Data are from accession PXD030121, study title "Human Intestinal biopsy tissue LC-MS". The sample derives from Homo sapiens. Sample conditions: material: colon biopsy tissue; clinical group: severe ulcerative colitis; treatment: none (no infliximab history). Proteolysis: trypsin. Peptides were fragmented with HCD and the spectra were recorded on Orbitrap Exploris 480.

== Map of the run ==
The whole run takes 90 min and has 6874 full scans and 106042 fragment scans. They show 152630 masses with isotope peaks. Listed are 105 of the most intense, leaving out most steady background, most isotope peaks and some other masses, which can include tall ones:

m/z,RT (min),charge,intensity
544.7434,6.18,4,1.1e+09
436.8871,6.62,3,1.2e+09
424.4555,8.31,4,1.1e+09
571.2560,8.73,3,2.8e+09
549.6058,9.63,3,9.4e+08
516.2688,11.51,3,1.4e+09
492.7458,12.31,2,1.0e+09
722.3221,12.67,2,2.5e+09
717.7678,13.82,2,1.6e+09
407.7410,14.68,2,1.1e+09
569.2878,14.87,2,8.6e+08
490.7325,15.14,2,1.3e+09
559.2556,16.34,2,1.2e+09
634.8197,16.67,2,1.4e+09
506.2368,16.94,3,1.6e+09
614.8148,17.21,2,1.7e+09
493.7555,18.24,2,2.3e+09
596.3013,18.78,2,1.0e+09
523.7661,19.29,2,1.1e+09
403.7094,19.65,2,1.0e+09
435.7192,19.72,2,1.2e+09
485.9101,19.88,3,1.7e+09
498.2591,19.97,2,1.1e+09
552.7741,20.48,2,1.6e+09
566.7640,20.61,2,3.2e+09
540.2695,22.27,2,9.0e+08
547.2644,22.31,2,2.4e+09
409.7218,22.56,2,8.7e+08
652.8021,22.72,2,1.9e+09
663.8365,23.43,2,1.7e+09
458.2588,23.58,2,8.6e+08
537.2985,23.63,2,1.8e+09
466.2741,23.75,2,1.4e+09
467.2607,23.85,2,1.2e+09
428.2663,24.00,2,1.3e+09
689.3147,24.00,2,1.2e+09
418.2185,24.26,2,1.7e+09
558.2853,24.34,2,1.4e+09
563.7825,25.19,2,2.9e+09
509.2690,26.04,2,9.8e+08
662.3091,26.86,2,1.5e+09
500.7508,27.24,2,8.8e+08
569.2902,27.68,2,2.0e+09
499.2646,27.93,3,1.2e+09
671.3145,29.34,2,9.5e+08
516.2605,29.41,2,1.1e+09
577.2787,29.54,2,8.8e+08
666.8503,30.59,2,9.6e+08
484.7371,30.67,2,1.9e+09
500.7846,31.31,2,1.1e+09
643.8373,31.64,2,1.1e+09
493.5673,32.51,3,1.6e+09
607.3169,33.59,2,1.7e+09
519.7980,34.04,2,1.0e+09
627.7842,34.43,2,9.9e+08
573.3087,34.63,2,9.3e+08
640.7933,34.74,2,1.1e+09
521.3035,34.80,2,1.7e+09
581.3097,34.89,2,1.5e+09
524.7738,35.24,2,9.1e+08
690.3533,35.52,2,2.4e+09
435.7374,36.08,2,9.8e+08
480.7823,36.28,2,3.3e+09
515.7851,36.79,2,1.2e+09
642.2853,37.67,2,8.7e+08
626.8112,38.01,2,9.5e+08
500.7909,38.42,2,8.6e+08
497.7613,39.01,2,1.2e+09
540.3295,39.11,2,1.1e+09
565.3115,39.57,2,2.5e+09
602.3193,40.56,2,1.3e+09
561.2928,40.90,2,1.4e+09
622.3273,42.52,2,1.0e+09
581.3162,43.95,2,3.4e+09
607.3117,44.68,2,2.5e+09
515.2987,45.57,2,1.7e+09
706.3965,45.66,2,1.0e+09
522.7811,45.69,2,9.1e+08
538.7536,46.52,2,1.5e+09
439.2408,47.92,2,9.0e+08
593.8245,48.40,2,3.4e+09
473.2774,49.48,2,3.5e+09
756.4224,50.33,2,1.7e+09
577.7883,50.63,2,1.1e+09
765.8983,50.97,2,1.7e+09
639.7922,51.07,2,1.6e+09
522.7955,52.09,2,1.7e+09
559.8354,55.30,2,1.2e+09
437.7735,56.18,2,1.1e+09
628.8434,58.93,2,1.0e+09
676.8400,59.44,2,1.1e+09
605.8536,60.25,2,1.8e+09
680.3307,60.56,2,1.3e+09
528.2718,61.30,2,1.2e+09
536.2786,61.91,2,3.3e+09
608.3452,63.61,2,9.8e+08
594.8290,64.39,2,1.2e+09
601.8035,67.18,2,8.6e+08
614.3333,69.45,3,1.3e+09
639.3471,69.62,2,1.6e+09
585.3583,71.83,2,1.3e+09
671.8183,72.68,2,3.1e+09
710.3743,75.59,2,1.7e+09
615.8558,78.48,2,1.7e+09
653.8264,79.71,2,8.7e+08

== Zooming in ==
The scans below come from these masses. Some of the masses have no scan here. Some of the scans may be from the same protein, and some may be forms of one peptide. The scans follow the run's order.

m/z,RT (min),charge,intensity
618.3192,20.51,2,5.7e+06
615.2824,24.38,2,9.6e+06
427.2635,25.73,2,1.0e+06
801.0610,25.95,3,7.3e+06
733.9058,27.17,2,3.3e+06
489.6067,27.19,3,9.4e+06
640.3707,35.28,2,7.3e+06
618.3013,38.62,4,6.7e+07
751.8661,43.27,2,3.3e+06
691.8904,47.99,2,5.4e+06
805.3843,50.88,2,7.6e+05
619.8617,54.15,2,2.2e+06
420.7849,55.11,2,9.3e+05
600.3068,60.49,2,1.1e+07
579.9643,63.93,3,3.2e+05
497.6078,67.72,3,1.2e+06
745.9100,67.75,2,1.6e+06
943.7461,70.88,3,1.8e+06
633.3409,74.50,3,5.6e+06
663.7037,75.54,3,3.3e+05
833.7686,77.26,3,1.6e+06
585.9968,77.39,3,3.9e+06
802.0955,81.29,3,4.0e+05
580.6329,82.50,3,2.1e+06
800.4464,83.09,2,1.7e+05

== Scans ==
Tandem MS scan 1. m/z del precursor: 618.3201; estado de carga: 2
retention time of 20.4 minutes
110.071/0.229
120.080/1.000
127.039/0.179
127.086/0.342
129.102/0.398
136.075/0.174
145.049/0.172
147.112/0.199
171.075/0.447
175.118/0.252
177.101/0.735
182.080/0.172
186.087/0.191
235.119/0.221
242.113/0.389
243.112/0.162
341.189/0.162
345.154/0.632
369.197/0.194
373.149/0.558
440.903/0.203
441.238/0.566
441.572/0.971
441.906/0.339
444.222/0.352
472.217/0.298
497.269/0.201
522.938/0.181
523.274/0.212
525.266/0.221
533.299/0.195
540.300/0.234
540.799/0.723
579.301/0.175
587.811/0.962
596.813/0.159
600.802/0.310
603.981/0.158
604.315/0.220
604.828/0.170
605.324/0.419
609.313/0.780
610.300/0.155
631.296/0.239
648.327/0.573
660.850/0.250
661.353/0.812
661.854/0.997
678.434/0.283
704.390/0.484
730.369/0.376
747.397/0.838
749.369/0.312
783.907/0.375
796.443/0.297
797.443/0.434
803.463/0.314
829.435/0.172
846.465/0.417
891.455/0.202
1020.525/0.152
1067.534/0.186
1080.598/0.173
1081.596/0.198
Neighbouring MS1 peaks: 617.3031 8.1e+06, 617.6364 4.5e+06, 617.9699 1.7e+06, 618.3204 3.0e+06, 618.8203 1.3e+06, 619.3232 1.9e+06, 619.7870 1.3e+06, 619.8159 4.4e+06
Proposed peptide: QGGFVVDK(carb)NTK
Estimated confidence: fairly high
Labelled peaks: 147.112: y1 +K | 533.299: y4 +K(carb)NT | 648.327: y5 +D | 747.397: y6 +V | 846.465: y7 +V | 497.269: y8++ +F | 186.087: b2 +QG | 129.102: y1-H2O | 631.296: y5-NH3 | 730.369: y6-NH3 | 829.435: y7-NH3 | 373.149: b4-NH3 | 472.217: b5-NH3 | 609.313: p-H2O++ | 120.080: immonium F

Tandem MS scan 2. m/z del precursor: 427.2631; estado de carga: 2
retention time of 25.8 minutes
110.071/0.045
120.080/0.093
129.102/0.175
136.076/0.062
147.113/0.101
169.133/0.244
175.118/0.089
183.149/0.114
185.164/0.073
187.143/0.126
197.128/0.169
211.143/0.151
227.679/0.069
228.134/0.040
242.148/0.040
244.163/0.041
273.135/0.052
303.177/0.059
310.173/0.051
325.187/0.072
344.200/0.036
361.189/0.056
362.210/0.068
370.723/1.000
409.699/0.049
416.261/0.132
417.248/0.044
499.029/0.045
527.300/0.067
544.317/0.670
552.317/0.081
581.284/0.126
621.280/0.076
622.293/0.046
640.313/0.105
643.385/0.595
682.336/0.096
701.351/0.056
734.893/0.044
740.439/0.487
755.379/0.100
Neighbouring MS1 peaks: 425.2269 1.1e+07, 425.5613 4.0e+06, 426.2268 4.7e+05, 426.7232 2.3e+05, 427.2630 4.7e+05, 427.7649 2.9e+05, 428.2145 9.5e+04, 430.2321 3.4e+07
Proposed peptide: LPVQLQR
Estimated confidence: fairly high
Competing matches: IPVQLQR - very low
These differ only by I and L, which have the same mass.
Labelled peaks for the leading candidate: 175.118: y1 +R | 303.177: y2 +Q | 416.261: y3 +L | 544.317: y4 +Q | 643.385: y5 +V | 740.439: y6 +P | 370.723: y6++ | 211.143: b2 +LP | 362.210: y6-NH3++ | 183.149: a2 | 169.133: internal PV-CO | 197.128: internal PV | 228.134: internal VQ | 242.148: internal QL | 325.187: internal PVQ

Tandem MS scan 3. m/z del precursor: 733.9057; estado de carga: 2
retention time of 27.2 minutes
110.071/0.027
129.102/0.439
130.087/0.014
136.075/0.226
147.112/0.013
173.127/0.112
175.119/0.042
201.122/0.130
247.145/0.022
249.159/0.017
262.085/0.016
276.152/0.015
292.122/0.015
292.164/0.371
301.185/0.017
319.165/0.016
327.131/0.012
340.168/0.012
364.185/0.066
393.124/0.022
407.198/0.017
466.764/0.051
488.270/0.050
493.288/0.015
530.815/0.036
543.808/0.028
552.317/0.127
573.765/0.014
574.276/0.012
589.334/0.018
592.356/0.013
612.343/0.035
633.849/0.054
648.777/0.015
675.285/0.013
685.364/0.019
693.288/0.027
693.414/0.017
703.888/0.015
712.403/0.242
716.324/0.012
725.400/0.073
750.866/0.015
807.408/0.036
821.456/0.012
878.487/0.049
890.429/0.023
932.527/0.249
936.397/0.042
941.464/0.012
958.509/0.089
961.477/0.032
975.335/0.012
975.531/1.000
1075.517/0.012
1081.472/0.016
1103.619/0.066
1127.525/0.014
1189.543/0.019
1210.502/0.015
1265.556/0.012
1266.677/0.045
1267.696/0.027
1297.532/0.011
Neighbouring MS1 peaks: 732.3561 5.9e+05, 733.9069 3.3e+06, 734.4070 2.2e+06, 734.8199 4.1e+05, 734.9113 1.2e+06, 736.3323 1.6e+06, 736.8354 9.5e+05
Proposed peptide: SIYKPGQTVK(carb)FR
Estimated confidence: fairly high
Labelled peaks: 175.119: y1 +R | 493.288: y3 +K(carb)F | 592.356: y4 +V | 693.414: y5 +T | 821.456: y6 +Q | 878.487: y7 +G | 975.531: y8 +P | 488.270: y8++ | 1103.619: y9 +K | 552.317: y9++ | 1266.677: y10 +Y | 633.849: y10++ | 201.122: b2 +SI | 364.185: b3 +Y | 589.334: b5 +KP | 958.509: y8-NH3 | 543.808: y9-NH3++ | 173.127: a2 | 725.400: p-NH3++ | 292.164: internal YK | 136.075: immonium Y

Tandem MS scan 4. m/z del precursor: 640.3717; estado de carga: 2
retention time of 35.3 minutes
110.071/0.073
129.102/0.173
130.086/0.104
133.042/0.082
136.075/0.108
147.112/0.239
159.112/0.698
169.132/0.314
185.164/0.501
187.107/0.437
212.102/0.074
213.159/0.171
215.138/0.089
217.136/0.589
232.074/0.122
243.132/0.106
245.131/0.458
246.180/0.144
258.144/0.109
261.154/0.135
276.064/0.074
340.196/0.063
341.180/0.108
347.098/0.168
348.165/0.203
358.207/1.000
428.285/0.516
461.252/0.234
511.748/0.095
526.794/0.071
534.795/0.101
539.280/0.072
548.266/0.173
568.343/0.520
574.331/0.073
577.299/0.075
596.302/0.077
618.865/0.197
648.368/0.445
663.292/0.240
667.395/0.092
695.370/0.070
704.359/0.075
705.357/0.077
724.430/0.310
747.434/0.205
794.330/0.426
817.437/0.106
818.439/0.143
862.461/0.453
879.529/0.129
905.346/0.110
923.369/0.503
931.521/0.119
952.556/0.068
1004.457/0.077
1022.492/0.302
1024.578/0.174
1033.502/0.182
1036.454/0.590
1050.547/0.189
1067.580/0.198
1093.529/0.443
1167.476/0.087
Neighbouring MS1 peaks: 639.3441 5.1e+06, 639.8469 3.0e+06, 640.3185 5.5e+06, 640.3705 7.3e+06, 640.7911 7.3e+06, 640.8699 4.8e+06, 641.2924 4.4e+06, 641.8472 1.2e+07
Proposed peptide: LVDGK(carb)GVPIPNK
Estimated confidence: fairly high
Labelled peaks: 147.112: y1 +K | 261.154: y2 +N | 358.207: y3 +P | 568.343: y5 +PI | 724.430: y7 +GV | 952.556: y9 +GK(carb) | 1067.580: y10 +D | 213.159: b2 +LV | 129.102: y1-H2O | 130.086: y1-NH3 | 340.196: y3-H2O | 341.180: y3-NH3 | 1050.547: y10-NH3 | 539.280: b5-NH3 | 596.302: b6-NH3 | 695.370: b7-NH3 | 185.164: a2

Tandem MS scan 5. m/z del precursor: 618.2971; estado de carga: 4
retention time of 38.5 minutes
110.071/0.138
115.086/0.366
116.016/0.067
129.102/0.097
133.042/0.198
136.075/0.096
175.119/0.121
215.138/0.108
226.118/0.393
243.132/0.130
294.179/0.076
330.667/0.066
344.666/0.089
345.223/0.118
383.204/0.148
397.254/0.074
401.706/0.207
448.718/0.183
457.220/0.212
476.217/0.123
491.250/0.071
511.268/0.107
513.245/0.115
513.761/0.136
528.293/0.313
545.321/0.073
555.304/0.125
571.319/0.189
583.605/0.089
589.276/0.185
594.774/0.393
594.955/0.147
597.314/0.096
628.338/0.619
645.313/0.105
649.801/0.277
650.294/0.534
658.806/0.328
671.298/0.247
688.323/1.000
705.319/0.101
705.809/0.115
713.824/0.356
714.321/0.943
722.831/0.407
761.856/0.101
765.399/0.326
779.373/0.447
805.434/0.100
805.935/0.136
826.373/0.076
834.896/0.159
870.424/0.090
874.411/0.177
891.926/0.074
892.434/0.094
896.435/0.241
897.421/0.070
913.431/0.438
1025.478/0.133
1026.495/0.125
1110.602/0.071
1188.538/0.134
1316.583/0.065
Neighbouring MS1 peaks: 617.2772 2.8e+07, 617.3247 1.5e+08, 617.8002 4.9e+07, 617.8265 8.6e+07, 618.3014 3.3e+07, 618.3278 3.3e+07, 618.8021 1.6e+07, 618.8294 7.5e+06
Proposed peptide: KPK(carb)MC(cam)PQLQQYEMHGPEGLR
Estimated confidence: medium
Competing matches: K(carb)PKMC(cam)PQLQQYEMHGPEGLR - very low
Localization is not certain.
Labelled peaks for the leading candidate: 175.119: y1 +R | 345.223: y3 +GL | 571.319: y5 +PE | 628.338: y6 +G | 765.399: y7 +H | 383.204: y7++ | 896.435: y8 +M | 448.718: y8++ | 1025.478: y9 +E | 513.245: y9++ | 1188.538: y10 +Y | 594.774: y10++ | 658.806: y11++ +Q | 722.831: y12++ +Q | 779.373: y13++ +L | 891.926: y15++ +PQ | 594.955: y15+++ | 397.254: b3 +KPK(carb) | 528.293: b4 +M | 688.323: b5 +C(cam) | 344.666: b5++ | 913.431: b7 +PQ | 457.220: b7++ | 513.761: b8++ +L | 649.801: y11-H2O++ | 650.294: y11-NH3++ | 713.824: y12-H2O++ | 714.321: y12-NH3++ | 834.896: y14-NH3++ | 511.268: b4-NH3 | 671.298: b5-NH3 | 226.118: internal PQ | 110.071: immonium H | 133.042: immonium C(cam) | 136.075: immonium Y | 892.434: y15++ M+1

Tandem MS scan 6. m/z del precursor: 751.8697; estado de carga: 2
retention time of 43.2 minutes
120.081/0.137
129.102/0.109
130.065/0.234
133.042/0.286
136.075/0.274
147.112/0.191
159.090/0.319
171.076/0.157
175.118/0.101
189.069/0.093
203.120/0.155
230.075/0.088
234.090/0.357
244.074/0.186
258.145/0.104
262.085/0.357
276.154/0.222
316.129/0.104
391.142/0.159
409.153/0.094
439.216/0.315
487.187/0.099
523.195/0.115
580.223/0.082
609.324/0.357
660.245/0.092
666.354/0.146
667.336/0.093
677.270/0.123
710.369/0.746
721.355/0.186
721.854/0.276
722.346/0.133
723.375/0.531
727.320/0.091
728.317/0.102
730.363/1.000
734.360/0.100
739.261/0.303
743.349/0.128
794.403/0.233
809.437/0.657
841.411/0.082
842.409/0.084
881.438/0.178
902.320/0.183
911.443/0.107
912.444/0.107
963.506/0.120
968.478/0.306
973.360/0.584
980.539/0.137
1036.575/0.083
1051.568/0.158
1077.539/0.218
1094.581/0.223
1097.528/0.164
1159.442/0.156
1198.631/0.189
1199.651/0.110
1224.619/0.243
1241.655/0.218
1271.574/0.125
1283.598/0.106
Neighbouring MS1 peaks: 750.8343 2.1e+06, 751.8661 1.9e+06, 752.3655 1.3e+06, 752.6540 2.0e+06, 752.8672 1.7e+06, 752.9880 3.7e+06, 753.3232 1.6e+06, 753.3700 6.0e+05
Proposed peptide: C(cam)TFNK(carb)VTGLYEK
Estimated confidence: fairly high
Labelled peaks: 147.112: y1 +K | 276.154: y2 +E | 439.216: y3 +Y | 609.324: y5 +GL | 710.369: y6 +T | 809.437: y7 +V | 980.539: y8 +K(carb) | 1094.581: y9 +N | 1241.655: y10 +F | 262.085: b2 +C(cam)T | 409.153: b3 +F | 523.195: b4 +N | 129.102: y1-H2O | 258.145: y2-H2O | 963.506: y8-NH3 | 1224.619: y10-NH3 | 244.074: b2-H2O | 391.142: b3-H2O | 677.270: b5-NH3 | 133.042: a1 | 234.090: a2 | 743.349: p-NH3++ | 120.081: immonium F | 136.075: immonium Y

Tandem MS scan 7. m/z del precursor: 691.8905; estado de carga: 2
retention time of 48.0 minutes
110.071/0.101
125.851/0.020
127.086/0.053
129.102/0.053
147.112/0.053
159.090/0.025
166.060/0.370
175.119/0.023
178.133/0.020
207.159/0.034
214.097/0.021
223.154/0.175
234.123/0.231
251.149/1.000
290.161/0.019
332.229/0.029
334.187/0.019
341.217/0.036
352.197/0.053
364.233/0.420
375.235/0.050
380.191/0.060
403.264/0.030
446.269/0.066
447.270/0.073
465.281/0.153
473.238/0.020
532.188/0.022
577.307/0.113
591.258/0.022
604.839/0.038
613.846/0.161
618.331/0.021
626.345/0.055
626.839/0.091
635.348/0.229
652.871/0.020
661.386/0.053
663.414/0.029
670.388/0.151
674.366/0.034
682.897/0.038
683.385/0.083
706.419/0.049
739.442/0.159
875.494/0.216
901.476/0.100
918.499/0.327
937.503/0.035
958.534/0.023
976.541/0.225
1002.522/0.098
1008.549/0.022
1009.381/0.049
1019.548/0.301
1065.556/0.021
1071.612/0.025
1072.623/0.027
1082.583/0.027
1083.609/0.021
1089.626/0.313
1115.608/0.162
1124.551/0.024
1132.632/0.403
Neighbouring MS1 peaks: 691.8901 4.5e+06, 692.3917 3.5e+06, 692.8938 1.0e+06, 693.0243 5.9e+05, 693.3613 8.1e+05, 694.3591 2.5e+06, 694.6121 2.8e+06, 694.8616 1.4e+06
Proposed peptide: IHLTPDFIAGK(carb)K
Estimated confidence: fairly high
Labelled peaks: 147.112: y1 +K | 375.235: y3 +GK(carb) | 446.269: y4 +A | 706.419: y6 +FI | 918.499: y8 +PD | 1019.548: y9 +T | 1132.632: y10 +L | 635.348: y11++ +H | 251.149: b2 +IH | 364.233: b3 +L | 465.281: b4 +T | 937.503: b8 | 1008.549: b9 +A | 129.102: y1-H2O | 901.476: y8-NH3 | 1002.522: y9-NH3 | 1115.608: y10-NH3 | 626.345: y11-H2O++ | 626.839: y11-NH3++ | 447.270: b4-H2O | 223.154: a2 | 334.187: internal HLT-H2O | 352.197: internal HLT | 473.238: internal PDFI | 110.071: immonium H

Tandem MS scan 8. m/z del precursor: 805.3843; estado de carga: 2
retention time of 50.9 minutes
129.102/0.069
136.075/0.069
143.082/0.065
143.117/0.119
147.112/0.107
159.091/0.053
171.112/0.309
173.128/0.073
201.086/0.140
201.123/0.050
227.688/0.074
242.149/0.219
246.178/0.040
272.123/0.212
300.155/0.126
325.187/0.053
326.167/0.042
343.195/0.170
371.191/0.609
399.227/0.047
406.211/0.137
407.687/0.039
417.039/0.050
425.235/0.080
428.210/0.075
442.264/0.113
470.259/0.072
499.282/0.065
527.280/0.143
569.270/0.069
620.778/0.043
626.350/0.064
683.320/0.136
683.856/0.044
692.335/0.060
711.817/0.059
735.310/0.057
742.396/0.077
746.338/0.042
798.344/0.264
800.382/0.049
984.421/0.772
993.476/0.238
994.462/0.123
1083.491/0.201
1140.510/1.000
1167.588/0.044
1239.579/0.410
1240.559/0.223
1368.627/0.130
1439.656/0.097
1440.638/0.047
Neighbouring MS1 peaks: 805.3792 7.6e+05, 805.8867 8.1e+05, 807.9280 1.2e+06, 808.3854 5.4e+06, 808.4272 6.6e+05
Proposed peptide: VAAEVGVWDNYC(cam)VK
Estimated confidence: high
Labelled peaks: 147.112: y1 +K | 246.178: y2 +V | 406.211: y3 +C(cam) | 569.270: y4 +Y | 683.320: y5 +N | 798.344: y6 +D | 984.421: y7 +W | 1083.491: y8 +V | 1140.510: y9 +G | 1239.579: y10 +V | 1368.627: y11 +E | 1439.656: y12 +A | 171.112: b2 +VA | 242.149: b3 +A | 371.191: b4 +E | 470.259: b5 +V | 527.280: b6 +G | 626.350: b7 +V | 129.102: y1-H2O | 711.817: y12-NH3++ | 143.117: a2 | 343.195: a4 | 442.264: a5 | 499.282: a6 | 143.082: internal AA | 201.086: internal AE | 272.123: internal AAE | 300.155: internal AEV | 136.075: immonium Y | 159.091: immonium W

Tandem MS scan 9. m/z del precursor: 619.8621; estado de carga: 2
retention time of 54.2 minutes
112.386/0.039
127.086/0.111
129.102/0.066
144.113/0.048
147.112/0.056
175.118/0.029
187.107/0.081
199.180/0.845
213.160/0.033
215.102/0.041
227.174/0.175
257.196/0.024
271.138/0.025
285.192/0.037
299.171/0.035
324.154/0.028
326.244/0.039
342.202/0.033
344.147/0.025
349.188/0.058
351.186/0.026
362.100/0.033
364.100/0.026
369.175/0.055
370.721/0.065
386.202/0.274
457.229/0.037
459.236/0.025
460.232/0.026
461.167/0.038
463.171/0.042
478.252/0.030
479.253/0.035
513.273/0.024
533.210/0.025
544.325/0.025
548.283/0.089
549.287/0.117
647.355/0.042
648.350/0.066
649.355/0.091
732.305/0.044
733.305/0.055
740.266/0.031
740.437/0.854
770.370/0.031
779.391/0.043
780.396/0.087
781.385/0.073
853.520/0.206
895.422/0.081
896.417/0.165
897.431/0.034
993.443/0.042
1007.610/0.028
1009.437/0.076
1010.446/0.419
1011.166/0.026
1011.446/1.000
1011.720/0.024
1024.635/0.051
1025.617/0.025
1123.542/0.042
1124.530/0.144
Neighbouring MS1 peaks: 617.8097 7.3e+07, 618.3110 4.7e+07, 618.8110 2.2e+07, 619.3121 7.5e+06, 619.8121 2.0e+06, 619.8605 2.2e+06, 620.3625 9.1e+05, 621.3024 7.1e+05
Relative to scan 2, this peptide measures about 385.20 Da heavier. Recurring here: scan 2's y1, y4, y6 and y6++.
Proposed peptide: DVK(carb)LPVQLQR
Estimated confidence: fairly high
Labelled peaks: 175.118: y1 +R | 544.325: y4 +QLQ | 740.437: y6 +PV | 370.721: y6++ | 853.520: y7 +L | 1024.635: y8 +K(carb) | 215.102: b2 +DV | 386.202: b3 +K(carb) | 1007.610: y8-NH3 | 369.175: b3-NH3 | 187.107: a2

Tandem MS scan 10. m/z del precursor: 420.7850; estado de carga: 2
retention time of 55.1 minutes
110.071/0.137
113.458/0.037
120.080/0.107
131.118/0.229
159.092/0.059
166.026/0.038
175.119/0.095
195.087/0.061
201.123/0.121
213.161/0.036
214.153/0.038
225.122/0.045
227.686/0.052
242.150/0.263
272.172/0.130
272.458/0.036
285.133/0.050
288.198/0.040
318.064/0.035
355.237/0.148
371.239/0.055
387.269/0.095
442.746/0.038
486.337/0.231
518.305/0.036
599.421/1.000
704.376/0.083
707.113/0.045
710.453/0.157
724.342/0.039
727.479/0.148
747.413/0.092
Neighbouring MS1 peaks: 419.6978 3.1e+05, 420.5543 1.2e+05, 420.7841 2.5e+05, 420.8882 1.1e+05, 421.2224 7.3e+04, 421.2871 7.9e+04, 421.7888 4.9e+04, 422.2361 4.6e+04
Proposed peptide: LQLVVLR
Estimated confidence: fairly high
Labelled peaks: 175.119: y1 +R | 288.198: y2 +L | 387.269: y3 +V | 486.337: y4 +V | 599.421: y5 +L | 727.479: y6 +Q | 242.150: b2 +LQ | 355.237: b3 +L | 710.453: y6-NH3 | 225.122: b2-NH3 | 214.153: a2 | 213.161: internal LV

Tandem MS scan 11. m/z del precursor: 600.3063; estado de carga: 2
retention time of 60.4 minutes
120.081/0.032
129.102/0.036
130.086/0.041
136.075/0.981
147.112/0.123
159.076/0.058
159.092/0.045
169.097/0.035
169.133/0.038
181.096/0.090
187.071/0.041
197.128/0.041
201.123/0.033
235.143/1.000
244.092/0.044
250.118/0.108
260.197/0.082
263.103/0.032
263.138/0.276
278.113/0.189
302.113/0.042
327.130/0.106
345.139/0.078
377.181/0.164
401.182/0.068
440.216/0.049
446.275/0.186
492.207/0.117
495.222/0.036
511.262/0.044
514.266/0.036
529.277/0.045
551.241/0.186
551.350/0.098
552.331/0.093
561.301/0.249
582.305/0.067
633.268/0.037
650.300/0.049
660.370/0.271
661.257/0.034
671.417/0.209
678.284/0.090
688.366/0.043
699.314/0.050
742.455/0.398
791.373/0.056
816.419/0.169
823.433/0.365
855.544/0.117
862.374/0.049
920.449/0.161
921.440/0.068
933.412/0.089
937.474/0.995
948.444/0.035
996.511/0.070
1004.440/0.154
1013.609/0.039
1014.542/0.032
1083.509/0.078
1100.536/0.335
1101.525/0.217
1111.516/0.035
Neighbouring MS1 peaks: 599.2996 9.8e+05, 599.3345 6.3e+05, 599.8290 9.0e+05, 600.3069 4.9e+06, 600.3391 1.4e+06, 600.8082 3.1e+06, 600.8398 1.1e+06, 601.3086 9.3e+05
Proposed peptide: VYNYVDWIK
Estimated confidence: high
Labelled peaks: 147.112: y1 +K | 260.197: y2 +I | 446.275: y3 +W | 561.301: y4 +D | 660.370: y5 +V | 823.433: y6 +Y | 937.474: y7 +N | 1100.536: y8 +Y | 263.138: b2 +VY | 377.181: b3 +N | 129.102: y1-H2O | 130.086: y1-NH3 | 920.449: y7-NH3 | 1083.509: y8-NH3 | 235.143: a2 | 250.118: internal YN-CO | 278.113: internal YN | 302.113: internal DW | 401.182: internal VDW | 492.207: internal NYVD | 514.266: internal VDWI | 136.075: immonium Y | 159.092: immonium W

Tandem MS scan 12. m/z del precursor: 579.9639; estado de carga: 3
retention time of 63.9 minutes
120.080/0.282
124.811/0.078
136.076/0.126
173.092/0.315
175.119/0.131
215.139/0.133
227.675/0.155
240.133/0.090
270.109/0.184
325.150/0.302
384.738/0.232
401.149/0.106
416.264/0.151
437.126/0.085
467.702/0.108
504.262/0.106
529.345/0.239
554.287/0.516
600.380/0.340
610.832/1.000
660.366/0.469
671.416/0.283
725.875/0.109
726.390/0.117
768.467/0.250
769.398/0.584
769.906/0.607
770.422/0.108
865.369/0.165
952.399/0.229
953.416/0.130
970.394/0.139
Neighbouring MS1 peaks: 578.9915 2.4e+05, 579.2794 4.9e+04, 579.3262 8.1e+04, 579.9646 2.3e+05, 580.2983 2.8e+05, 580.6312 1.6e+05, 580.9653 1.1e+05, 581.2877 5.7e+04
Proposed peptide: EASMVITESPAALQLR plus a sodium ion in place of a proton (+21.982 Da), site not determined
Estimated confidence: fairly high
Labelled peaks: 175.119: y1 +R | 416.264: y3 +QL | 529.345: y4 +L | 600.380: y5 +A | 671.416: y6 +A | 768.467: y7 +P | 384.738: y7++ | 554.287: y10++ +TE(na)S | 610.832: y11++ +I | 660.366: y12++ +V | 725.875: y13++ +M | 769.398: y14++ +S | 270.109: b3-H2O | 401.149: b4-H2O | 865.369: b8-H2O | 952.399: b9-H2O | 173.092: a2 | 215.139: internal IT | 240.133: internal PAA | 769.906: y14++ M+1

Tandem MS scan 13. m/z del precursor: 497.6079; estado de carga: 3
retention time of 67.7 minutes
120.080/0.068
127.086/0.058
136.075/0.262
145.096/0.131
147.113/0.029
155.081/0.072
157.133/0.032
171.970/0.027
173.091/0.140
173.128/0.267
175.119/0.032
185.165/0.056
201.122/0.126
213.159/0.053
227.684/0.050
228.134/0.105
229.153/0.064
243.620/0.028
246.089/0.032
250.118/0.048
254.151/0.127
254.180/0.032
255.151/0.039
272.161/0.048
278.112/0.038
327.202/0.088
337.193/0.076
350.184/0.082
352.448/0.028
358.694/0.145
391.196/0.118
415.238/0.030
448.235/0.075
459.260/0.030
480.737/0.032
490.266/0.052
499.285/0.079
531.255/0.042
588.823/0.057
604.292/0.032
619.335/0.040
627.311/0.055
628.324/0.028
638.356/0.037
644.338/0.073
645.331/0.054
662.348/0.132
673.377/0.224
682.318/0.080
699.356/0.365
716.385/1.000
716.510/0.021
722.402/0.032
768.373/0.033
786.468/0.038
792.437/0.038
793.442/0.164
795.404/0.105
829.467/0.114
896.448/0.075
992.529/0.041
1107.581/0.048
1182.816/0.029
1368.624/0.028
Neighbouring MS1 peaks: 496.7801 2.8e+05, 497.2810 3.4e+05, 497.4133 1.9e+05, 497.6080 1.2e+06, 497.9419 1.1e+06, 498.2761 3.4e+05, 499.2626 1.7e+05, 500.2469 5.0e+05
Proposed peptide: ATVLNYLPK(carb)C(cam)IR
Estimated confidence: fairly high
Labelled peaks: 175.119: y1 +R | 448.235: y3 +C(cam)I | 619.335: y4 +K(carb) | 716.385: y5 +P | 358.694: y5++ | 829.467: y6 +L | 415.238: y6++ | 992.529: y7 +Y | 173.091: b2 +AT | 272.161: b3 +V | 499.285: b5 +LN | 662.348: b6 +Y | 699.356: y5-NH3 | 350.184: y5-NH3++ | 155.081: b2-H2O | 254.151: b3-H2O | 644.338: b6-H2O | 645.331: b6-NH3 | 145.096: a2 | 173.128: internal TV-CO | 185.165: internal VL-CO | 201.122: internal TV | 213.159: internal VL | 228.134: internal LN | 250.118: internal NY-CO | 278.112: internal NY | 327.202: internal VLN | 391.196: internal LNY | 490.266: internal VLNY | 136.075: immonium Y

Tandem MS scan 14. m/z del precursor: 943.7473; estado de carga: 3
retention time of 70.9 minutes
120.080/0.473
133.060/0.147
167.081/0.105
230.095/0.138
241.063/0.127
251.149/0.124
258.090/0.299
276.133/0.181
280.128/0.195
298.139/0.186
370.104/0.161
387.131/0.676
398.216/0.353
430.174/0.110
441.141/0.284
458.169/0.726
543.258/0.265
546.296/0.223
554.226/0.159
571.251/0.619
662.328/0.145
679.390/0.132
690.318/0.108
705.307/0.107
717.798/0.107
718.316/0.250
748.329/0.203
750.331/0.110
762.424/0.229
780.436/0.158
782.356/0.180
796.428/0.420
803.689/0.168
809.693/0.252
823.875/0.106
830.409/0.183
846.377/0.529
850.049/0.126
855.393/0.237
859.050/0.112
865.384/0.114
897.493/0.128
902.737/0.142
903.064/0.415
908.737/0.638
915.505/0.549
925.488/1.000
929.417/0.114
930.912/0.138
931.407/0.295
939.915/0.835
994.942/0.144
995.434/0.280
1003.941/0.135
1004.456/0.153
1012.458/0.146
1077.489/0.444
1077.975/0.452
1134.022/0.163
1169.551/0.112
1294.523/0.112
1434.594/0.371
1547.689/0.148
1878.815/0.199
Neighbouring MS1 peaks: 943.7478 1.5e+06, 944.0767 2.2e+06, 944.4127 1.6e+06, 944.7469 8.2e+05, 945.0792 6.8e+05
Proposed peptide: no peptide assigned

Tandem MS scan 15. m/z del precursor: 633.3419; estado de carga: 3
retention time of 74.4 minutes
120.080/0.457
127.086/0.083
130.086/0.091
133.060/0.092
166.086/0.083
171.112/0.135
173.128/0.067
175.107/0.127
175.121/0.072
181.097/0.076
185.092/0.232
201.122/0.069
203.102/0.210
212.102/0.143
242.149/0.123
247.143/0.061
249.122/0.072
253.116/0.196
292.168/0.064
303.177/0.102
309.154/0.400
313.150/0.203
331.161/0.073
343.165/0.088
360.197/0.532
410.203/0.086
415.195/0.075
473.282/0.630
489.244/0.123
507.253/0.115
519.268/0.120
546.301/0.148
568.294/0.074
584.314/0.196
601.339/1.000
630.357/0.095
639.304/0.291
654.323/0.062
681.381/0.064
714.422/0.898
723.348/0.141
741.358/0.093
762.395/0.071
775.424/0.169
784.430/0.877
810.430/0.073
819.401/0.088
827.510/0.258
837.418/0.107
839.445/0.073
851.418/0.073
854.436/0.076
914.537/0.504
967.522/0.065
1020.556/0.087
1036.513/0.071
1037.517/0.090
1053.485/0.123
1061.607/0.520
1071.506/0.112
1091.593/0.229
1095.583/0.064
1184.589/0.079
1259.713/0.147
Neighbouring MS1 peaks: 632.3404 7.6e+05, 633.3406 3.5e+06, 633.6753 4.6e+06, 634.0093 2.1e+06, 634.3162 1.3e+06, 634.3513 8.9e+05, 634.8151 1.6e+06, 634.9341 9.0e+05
Proposed peptide: TTQPPNPTFSLLQIGQR
Estimated confidence: high
Labelled peaks: 175.121: y1 +R | 303.177: y2 +Q | 360.197: y3 +G | 473.282: y4 +I | 601.339: y5 +Q | 714.422: y6 +L | 827.510: y7 +L | 914.537: y8 +S | 1061.607: y9 +F | 1259.713: y11 +PT | 630.357: y11++ | 784.430: y14++ +PPN | 203.102: b2 +TT | 331.161: b3 +Q | 639.304: b6 +PPN | 1071.506: b10 | 1184.589: b11 +L | 584.314: y5-NH3 | 775.424: y14-H2O++ | 185.092: b2-H2O | 313.150: b3-H2O | 410.203: b4-H2O | 507.253: b5-H2O | 819.401: b8-H2O | 175.107: a2 | 171.112: internal IG | 173.128: internal SL-CO | 201.122: internal SL | 212.102: internal PN | 242.149: internal LQ | 249.122: internal TF | 309.154: internal PPN | 654.323: internal PPNPTF | 120.080: immonium F

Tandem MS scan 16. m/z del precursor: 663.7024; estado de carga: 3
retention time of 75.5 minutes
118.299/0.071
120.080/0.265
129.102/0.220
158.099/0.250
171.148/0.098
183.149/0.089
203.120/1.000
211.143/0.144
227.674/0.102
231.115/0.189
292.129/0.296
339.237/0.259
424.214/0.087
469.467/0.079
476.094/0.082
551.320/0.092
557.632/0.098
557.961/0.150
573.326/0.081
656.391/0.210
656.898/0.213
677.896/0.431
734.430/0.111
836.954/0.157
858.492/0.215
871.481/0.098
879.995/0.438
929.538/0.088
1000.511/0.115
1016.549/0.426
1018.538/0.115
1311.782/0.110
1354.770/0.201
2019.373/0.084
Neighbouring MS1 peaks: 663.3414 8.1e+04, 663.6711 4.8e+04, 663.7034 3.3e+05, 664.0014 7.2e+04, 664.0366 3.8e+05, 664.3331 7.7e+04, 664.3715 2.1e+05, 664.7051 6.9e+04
Proposed peptide: MVSGFIPLKPTVK(carb)MLER
Estimated confidence: very low
Labelled peaks: 1016.549: y8 | 1354.770: y11 +PLK | 677.896: y11++ | 734.430: y12++ +I | 879.995: y15++ +SGF | 929.538: y16++ +V | 231.115: b2 +MV | 871.481: y15-NH3++ | 203.120: a2 | 183.149: internal IP-CO | 211.143: internal IP | 292.129: internal SGF | 339.237: internal PLK | 120.080: immonium F

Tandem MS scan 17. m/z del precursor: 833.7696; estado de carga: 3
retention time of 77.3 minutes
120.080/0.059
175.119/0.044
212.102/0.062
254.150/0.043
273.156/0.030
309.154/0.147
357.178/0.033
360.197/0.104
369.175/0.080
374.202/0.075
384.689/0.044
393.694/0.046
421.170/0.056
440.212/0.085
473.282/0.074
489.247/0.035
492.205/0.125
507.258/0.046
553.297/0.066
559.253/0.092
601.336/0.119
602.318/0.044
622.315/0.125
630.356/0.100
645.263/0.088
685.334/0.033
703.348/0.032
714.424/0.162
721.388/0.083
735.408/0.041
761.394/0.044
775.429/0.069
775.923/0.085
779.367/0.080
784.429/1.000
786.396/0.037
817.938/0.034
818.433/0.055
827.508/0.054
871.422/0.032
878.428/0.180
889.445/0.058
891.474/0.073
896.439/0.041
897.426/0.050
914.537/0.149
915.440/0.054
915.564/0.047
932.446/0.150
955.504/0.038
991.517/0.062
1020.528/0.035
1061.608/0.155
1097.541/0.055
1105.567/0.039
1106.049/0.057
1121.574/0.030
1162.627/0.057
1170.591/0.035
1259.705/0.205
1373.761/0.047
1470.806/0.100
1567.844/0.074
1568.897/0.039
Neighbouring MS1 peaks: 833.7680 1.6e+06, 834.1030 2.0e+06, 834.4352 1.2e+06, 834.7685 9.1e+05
Compared with scan 15, this peptide measures about 601.28 Da heavier. Shared peaks include scan 15's y5, y6, y7, y8, y9, y11, y11++ and y14++. Shifted by that mass: scan 15's b3 to 932.446 (b8 here).
Proposed peptide: K(carb)TTPMTTQPPNPTFSLLQIGQR
Estimated confidence: medium
Competing matches: (carb)-KTTPMTTQPPNPTFSLLQIGQR - very low
Localization is not certain.
Labelled peaks for the leading candidate: 175.119: y1 +R | 360.197: y3 +GQ | 473.282: y4 +I | 601.336: y5 +Q | 714.424: y6 +L | 827.508: y7 +L | 914.537: y8 +S | 1061.608: y9 +F | 1259.705: y11 +PT | 630.356: y11++ | 1373.761: y12 +N | 1470.806: y13 +P | 1567.844: y14 +P | 784.429: y14++ | 273.156: b2 +K(carb)T | 374.202: b3 +T | 703.348: b6 +PMT | 932.446: b8 +TQ | 775.429: y14-H2O++ | 775.923: y14-NH3++ | 1105.567: y20-NH3++ | 357.178: b3-NH3 | 685.334: b6-H2O | 393.694: b7-H2O++ | 212.102: internal PN | 309.154: internal PPN | 507.258: internal PPNPT | 559.253: internal PMTTQ | 120.080: immonium F

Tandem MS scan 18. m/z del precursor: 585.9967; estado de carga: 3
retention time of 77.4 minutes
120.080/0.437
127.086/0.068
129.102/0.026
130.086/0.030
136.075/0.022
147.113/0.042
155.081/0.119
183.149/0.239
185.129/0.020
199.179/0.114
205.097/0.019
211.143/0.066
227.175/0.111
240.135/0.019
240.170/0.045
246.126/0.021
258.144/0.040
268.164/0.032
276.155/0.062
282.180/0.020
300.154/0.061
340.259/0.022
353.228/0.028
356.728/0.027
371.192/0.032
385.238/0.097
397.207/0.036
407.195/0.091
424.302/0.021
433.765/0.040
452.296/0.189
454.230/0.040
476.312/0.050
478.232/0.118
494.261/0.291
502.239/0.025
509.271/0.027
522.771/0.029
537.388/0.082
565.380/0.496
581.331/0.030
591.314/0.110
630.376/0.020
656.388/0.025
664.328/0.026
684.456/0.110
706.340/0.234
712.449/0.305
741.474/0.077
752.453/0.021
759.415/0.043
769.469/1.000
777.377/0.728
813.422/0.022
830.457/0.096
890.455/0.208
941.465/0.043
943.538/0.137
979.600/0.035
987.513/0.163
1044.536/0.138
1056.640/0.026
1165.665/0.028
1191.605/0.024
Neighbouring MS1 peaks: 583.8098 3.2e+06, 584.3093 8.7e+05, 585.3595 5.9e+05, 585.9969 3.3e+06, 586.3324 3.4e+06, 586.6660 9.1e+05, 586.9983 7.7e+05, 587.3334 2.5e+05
Proposed peptide: RPVVLFGPIADIAMEK
Estimated confidence: high
Labelled peaks: 147.113: y1 +K | 276.155: y2 +E | 407.195: y3 +M | 478.232: y4 +A | 591.314: y5 +I | 706.340: y6 +D | 777.377: y7 +A | 890.455: y8 +I | 987.513: y9 +P | 494.261: y9++ | 1044.536: y10 +G | 522.771: y10++ | 1191.605: y11 +F | 353.228: b3 +RPV | 452.296: b4 +V | 565.380: b5 +L | 712.449: b6 +F | 356.728: b6++ | 769.469: b7 +G | 385.238: b7++ | 433.765: b8++ +P | 979.600: b9 +I | 1165.665: b11 +AD | 129.102: y1-H2O | 130.086: y1-NH3 | 258.144: y2-H2O | 424.302: a4 | 537.388: a5 | 684.456: a6 | 741.474: a7 | 127.086: internal GP-CO | 155.081: internal GP | 183.149: internal PI-CO | 185.129: internal IA | 205.097: internal FG | 211.143: internal PI | 268.164: internal GPI | 282.180: internal PIA | 300.154: internal IAD | 371.192: internal ADIA | 397.207: internal PIAD | 581.331: internal PIADIA | 120.080: immonium F

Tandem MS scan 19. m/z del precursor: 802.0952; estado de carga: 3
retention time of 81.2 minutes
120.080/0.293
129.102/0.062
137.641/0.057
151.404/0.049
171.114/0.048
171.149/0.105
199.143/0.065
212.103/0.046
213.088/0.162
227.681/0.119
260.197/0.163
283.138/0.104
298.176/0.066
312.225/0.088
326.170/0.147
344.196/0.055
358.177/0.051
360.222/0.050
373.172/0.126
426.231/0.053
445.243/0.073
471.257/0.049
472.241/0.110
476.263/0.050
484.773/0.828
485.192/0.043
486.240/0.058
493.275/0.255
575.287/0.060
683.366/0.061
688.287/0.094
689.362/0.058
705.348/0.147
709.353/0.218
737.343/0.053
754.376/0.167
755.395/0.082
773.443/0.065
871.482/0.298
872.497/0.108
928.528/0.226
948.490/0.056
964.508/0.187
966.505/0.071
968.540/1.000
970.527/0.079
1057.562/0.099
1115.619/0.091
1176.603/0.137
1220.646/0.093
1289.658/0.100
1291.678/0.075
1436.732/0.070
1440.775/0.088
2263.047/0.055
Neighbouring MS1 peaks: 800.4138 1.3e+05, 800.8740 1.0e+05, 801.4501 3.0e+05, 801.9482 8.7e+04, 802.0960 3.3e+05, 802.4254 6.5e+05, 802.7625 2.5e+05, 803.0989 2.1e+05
Proposed peptide: VASDVPNAPIPDLFPPGQITDLK
Estimated confidence: high
Labelled peaks: 260.197: y2 +LK | 476.263: y4 +TD | 871.482: y8 | 968.540: y9 +P | 484.773: y9++ | 1115.619: y10 +F | 1440.775: y13 +PDL | 171.114: b2 +VA | 373.172: b4 +SD | 472.241: b5 +V | 754.376: b8 +PNA | 964.508: b10 +PI | 1176.603: b12 +PD | 1289.658: b13 +L | 1436.732: b14 +F | 129.102: y1-H2O | 737.343: b8-NH3 | 212.103: internal PN | 213.088: internal PD | 283.138: internal PNA | 326.170: internal IPD | 493.275: internal PNAPI | 120.080: immonium F

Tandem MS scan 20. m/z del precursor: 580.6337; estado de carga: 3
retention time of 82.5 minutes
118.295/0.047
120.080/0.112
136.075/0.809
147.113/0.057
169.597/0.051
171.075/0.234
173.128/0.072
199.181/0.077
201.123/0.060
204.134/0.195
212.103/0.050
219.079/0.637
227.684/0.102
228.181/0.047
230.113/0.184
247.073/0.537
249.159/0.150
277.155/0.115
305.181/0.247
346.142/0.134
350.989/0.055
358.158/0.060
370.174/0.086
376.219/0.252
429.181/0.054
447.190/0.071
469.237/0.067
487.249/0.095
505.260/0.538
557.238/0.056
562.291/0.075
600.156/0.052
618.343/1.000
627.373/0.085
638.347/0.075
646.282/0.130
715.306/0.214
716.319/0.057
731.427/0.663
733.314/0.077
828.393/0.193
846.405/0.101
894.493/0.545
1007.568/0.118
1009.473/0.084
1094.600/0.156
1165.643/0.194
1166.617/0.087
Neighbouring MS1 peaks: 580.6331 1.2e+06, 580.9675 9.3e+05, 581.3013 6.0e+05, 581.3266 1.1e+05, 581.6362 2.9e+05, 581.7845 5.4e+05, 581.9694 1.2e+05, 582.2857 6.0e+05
Proposed peptide: DMVTQASLYLLEATGK
Estimated confidence: high
Labelled peaks: 147.113: y1 +K | 204.134: y2 +G | 305.181: y3 +T | 376.219: y4 +A | 505.260: y5 +E | 618.343: y6 +L | 731.427: y7 +L | 894.493: y8 +Y | 1007.568: y9 +L | 1094.600: y10 +S | 1165.643: y11 +A | 247.073: b2 +DM | 346.142: b3 +V | 447.190: b4 +T | 646.282: b6 +QA | 733.314: b7 +S | 846.405: b8 +L | 1009.473: b9 +Y | 487.249: y5-H2O | 638.347: y12-H2O++ | 429.181: b4-H2O | 557.238: b5-H2O | 715.306: b7-H2O | 828.393: b8-H2O | 219.079: a2 | 173.128: internal VT-CO | 201.123: internal VT | 212.103: internal TQ-H2O | 230.113: internal TQ | 249.159: internal LY-CO | 277.155: internal LY | 136.075: immonium Y

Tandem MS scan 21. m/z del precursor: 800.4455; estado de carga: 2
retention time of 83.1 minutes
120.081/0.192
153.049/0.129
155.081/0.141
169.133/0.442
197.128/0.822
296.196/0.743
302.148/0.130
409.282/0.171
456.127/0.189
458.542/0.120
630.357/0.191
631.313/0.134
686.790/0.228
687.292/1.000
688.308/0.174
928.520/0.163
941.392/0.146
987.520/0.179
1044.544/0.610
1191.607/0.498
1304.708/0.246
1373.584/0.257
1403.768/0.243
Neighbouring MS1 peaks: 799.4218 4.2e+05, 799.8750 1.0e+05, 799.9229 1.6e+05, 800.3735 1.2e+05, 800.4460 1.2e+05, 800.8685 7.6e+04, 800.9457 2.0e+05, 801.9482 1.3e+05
Relative to scan 18, the neutral mass is about 156.09 Da lighter. The peaks in common include scan 18's y9, y10 and y11. Shifted by that mass: scan 18's b4 to 296.196 (b3 here), b5 to 409.282 (b4 here).
Proposed peptide: PVVLFGPIADIAMEK
Estimated confidence: fairly high
Labelled peaks: 987.520: y9 | 1044.544: y10 +G | 1191.607: y11 +F | 1304.708: y12 +L | 1403.768: y13 +V | 197.128: b2 +PV | 296.196: b3 +V | 409.282: b4 +L | 169.133: a2 | 155.081: internal GP | 302.148: internal FGP | 120.081: immonium F

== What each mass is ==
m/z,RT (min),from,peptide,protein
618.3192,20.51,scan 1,QGGFVVDK(carb)NTK,CLCA1
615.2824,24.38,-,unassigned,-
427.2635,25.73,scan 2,LPVQLQR,STOM (or a close relative)
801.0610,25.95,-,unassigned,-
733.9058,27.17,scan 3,SIYKPGQTVK(carb)FR,A2M
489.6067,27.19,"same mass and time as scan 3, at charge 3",SIYKPGQTVK(carb)FR,A2M
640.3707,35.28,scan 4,LVDGK(carb)GVPIPNK,A2M (or a close relative)
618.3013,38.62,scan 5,KPK(carb)MC(cam)PQLQQYEMHGPEGLR (site uncertain),A2M
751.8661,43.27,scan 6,C(cam)TFNK(carb)VTGLYEK,CLCA1
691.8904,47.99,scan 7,IHLTPDFIAGK(carb)K,CLCA1
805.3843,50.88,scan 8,VAAEVGVWDNYC(cam)VK,CCT6A
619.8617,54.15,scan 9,DVK(carb)LPVQLQR,STOM
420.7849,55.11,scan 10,LQLVVLR,TJP2
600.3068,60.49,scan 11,VYNYVDWIK,PRSS2 (or a close relative)
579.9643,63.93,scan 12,EASMVITESPAALQLR with a sodium ion in place of a proton (+21.982 Da) (unlocalised),STOM
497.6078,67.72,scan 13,ATVLNYLPK(carb)C(cam)IR,A2M (or a close relative)
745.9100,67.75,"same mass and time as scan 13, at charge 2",ATVLNYLPK(carb)C(cam)IR,A2M (or a close relative)
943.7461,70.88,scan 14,unassigned,-
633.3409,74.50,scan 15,TTQPPNPTFSLLQIGQR,CLCA1
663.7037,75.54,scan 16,MVSGFIPLKPTVK(carb)MLER (only a guess),"A2M (or a close relative), if the peptide is right"
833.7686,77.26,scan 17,K(carb)TTPMTTQPPNPTFSLLQIGQR (site uncertain),CLCA1
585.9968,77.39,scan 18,RPVVLFGPIADIAMEK,TJP2
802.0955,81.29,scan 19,VASDVPNAPIPDLFPPGQITDLK,CLCA1
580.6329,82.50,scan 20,DMVTQASLYLLEATGK,CLCA1
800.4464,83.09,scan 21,PVVLFGPIADIAMEK,TJP2

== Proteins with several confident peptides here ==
- Scans 1, 6, 7, 15, 17, 19 and 20: 7 peptides of Calcium-activated chloride channel regulator 1 (CLCA1, A8K7I4). These scans cover residues 55-70, 132-143, 210-221, 284-305, 539-549 and 738-760 of its 914 residues.
- Scans 2, 9 and 12: 3 peptides of Stomatin (STOM, P27105). These scans cover residues 196-205 and 236-251 of its 288 residues. 1 of the peptides could also come from a close relative.
- Scans 3, 4, 5 and 13: 4 peptides of Alpha-2-macroglobulin (A2M, P01023). These scans cover residues 136-147, 371-382, 685-704 and 812-823 of its 1474 residues. 2 of the peptides could also come from a close relative. Scan 16 may belong here too.
- Scans 10, 18 and 21: 3 peptides of Tight junction protein 2 (TJP2, Q9UDY2). These scans cover residues 377-383 and 731-746 of its 1190 residues.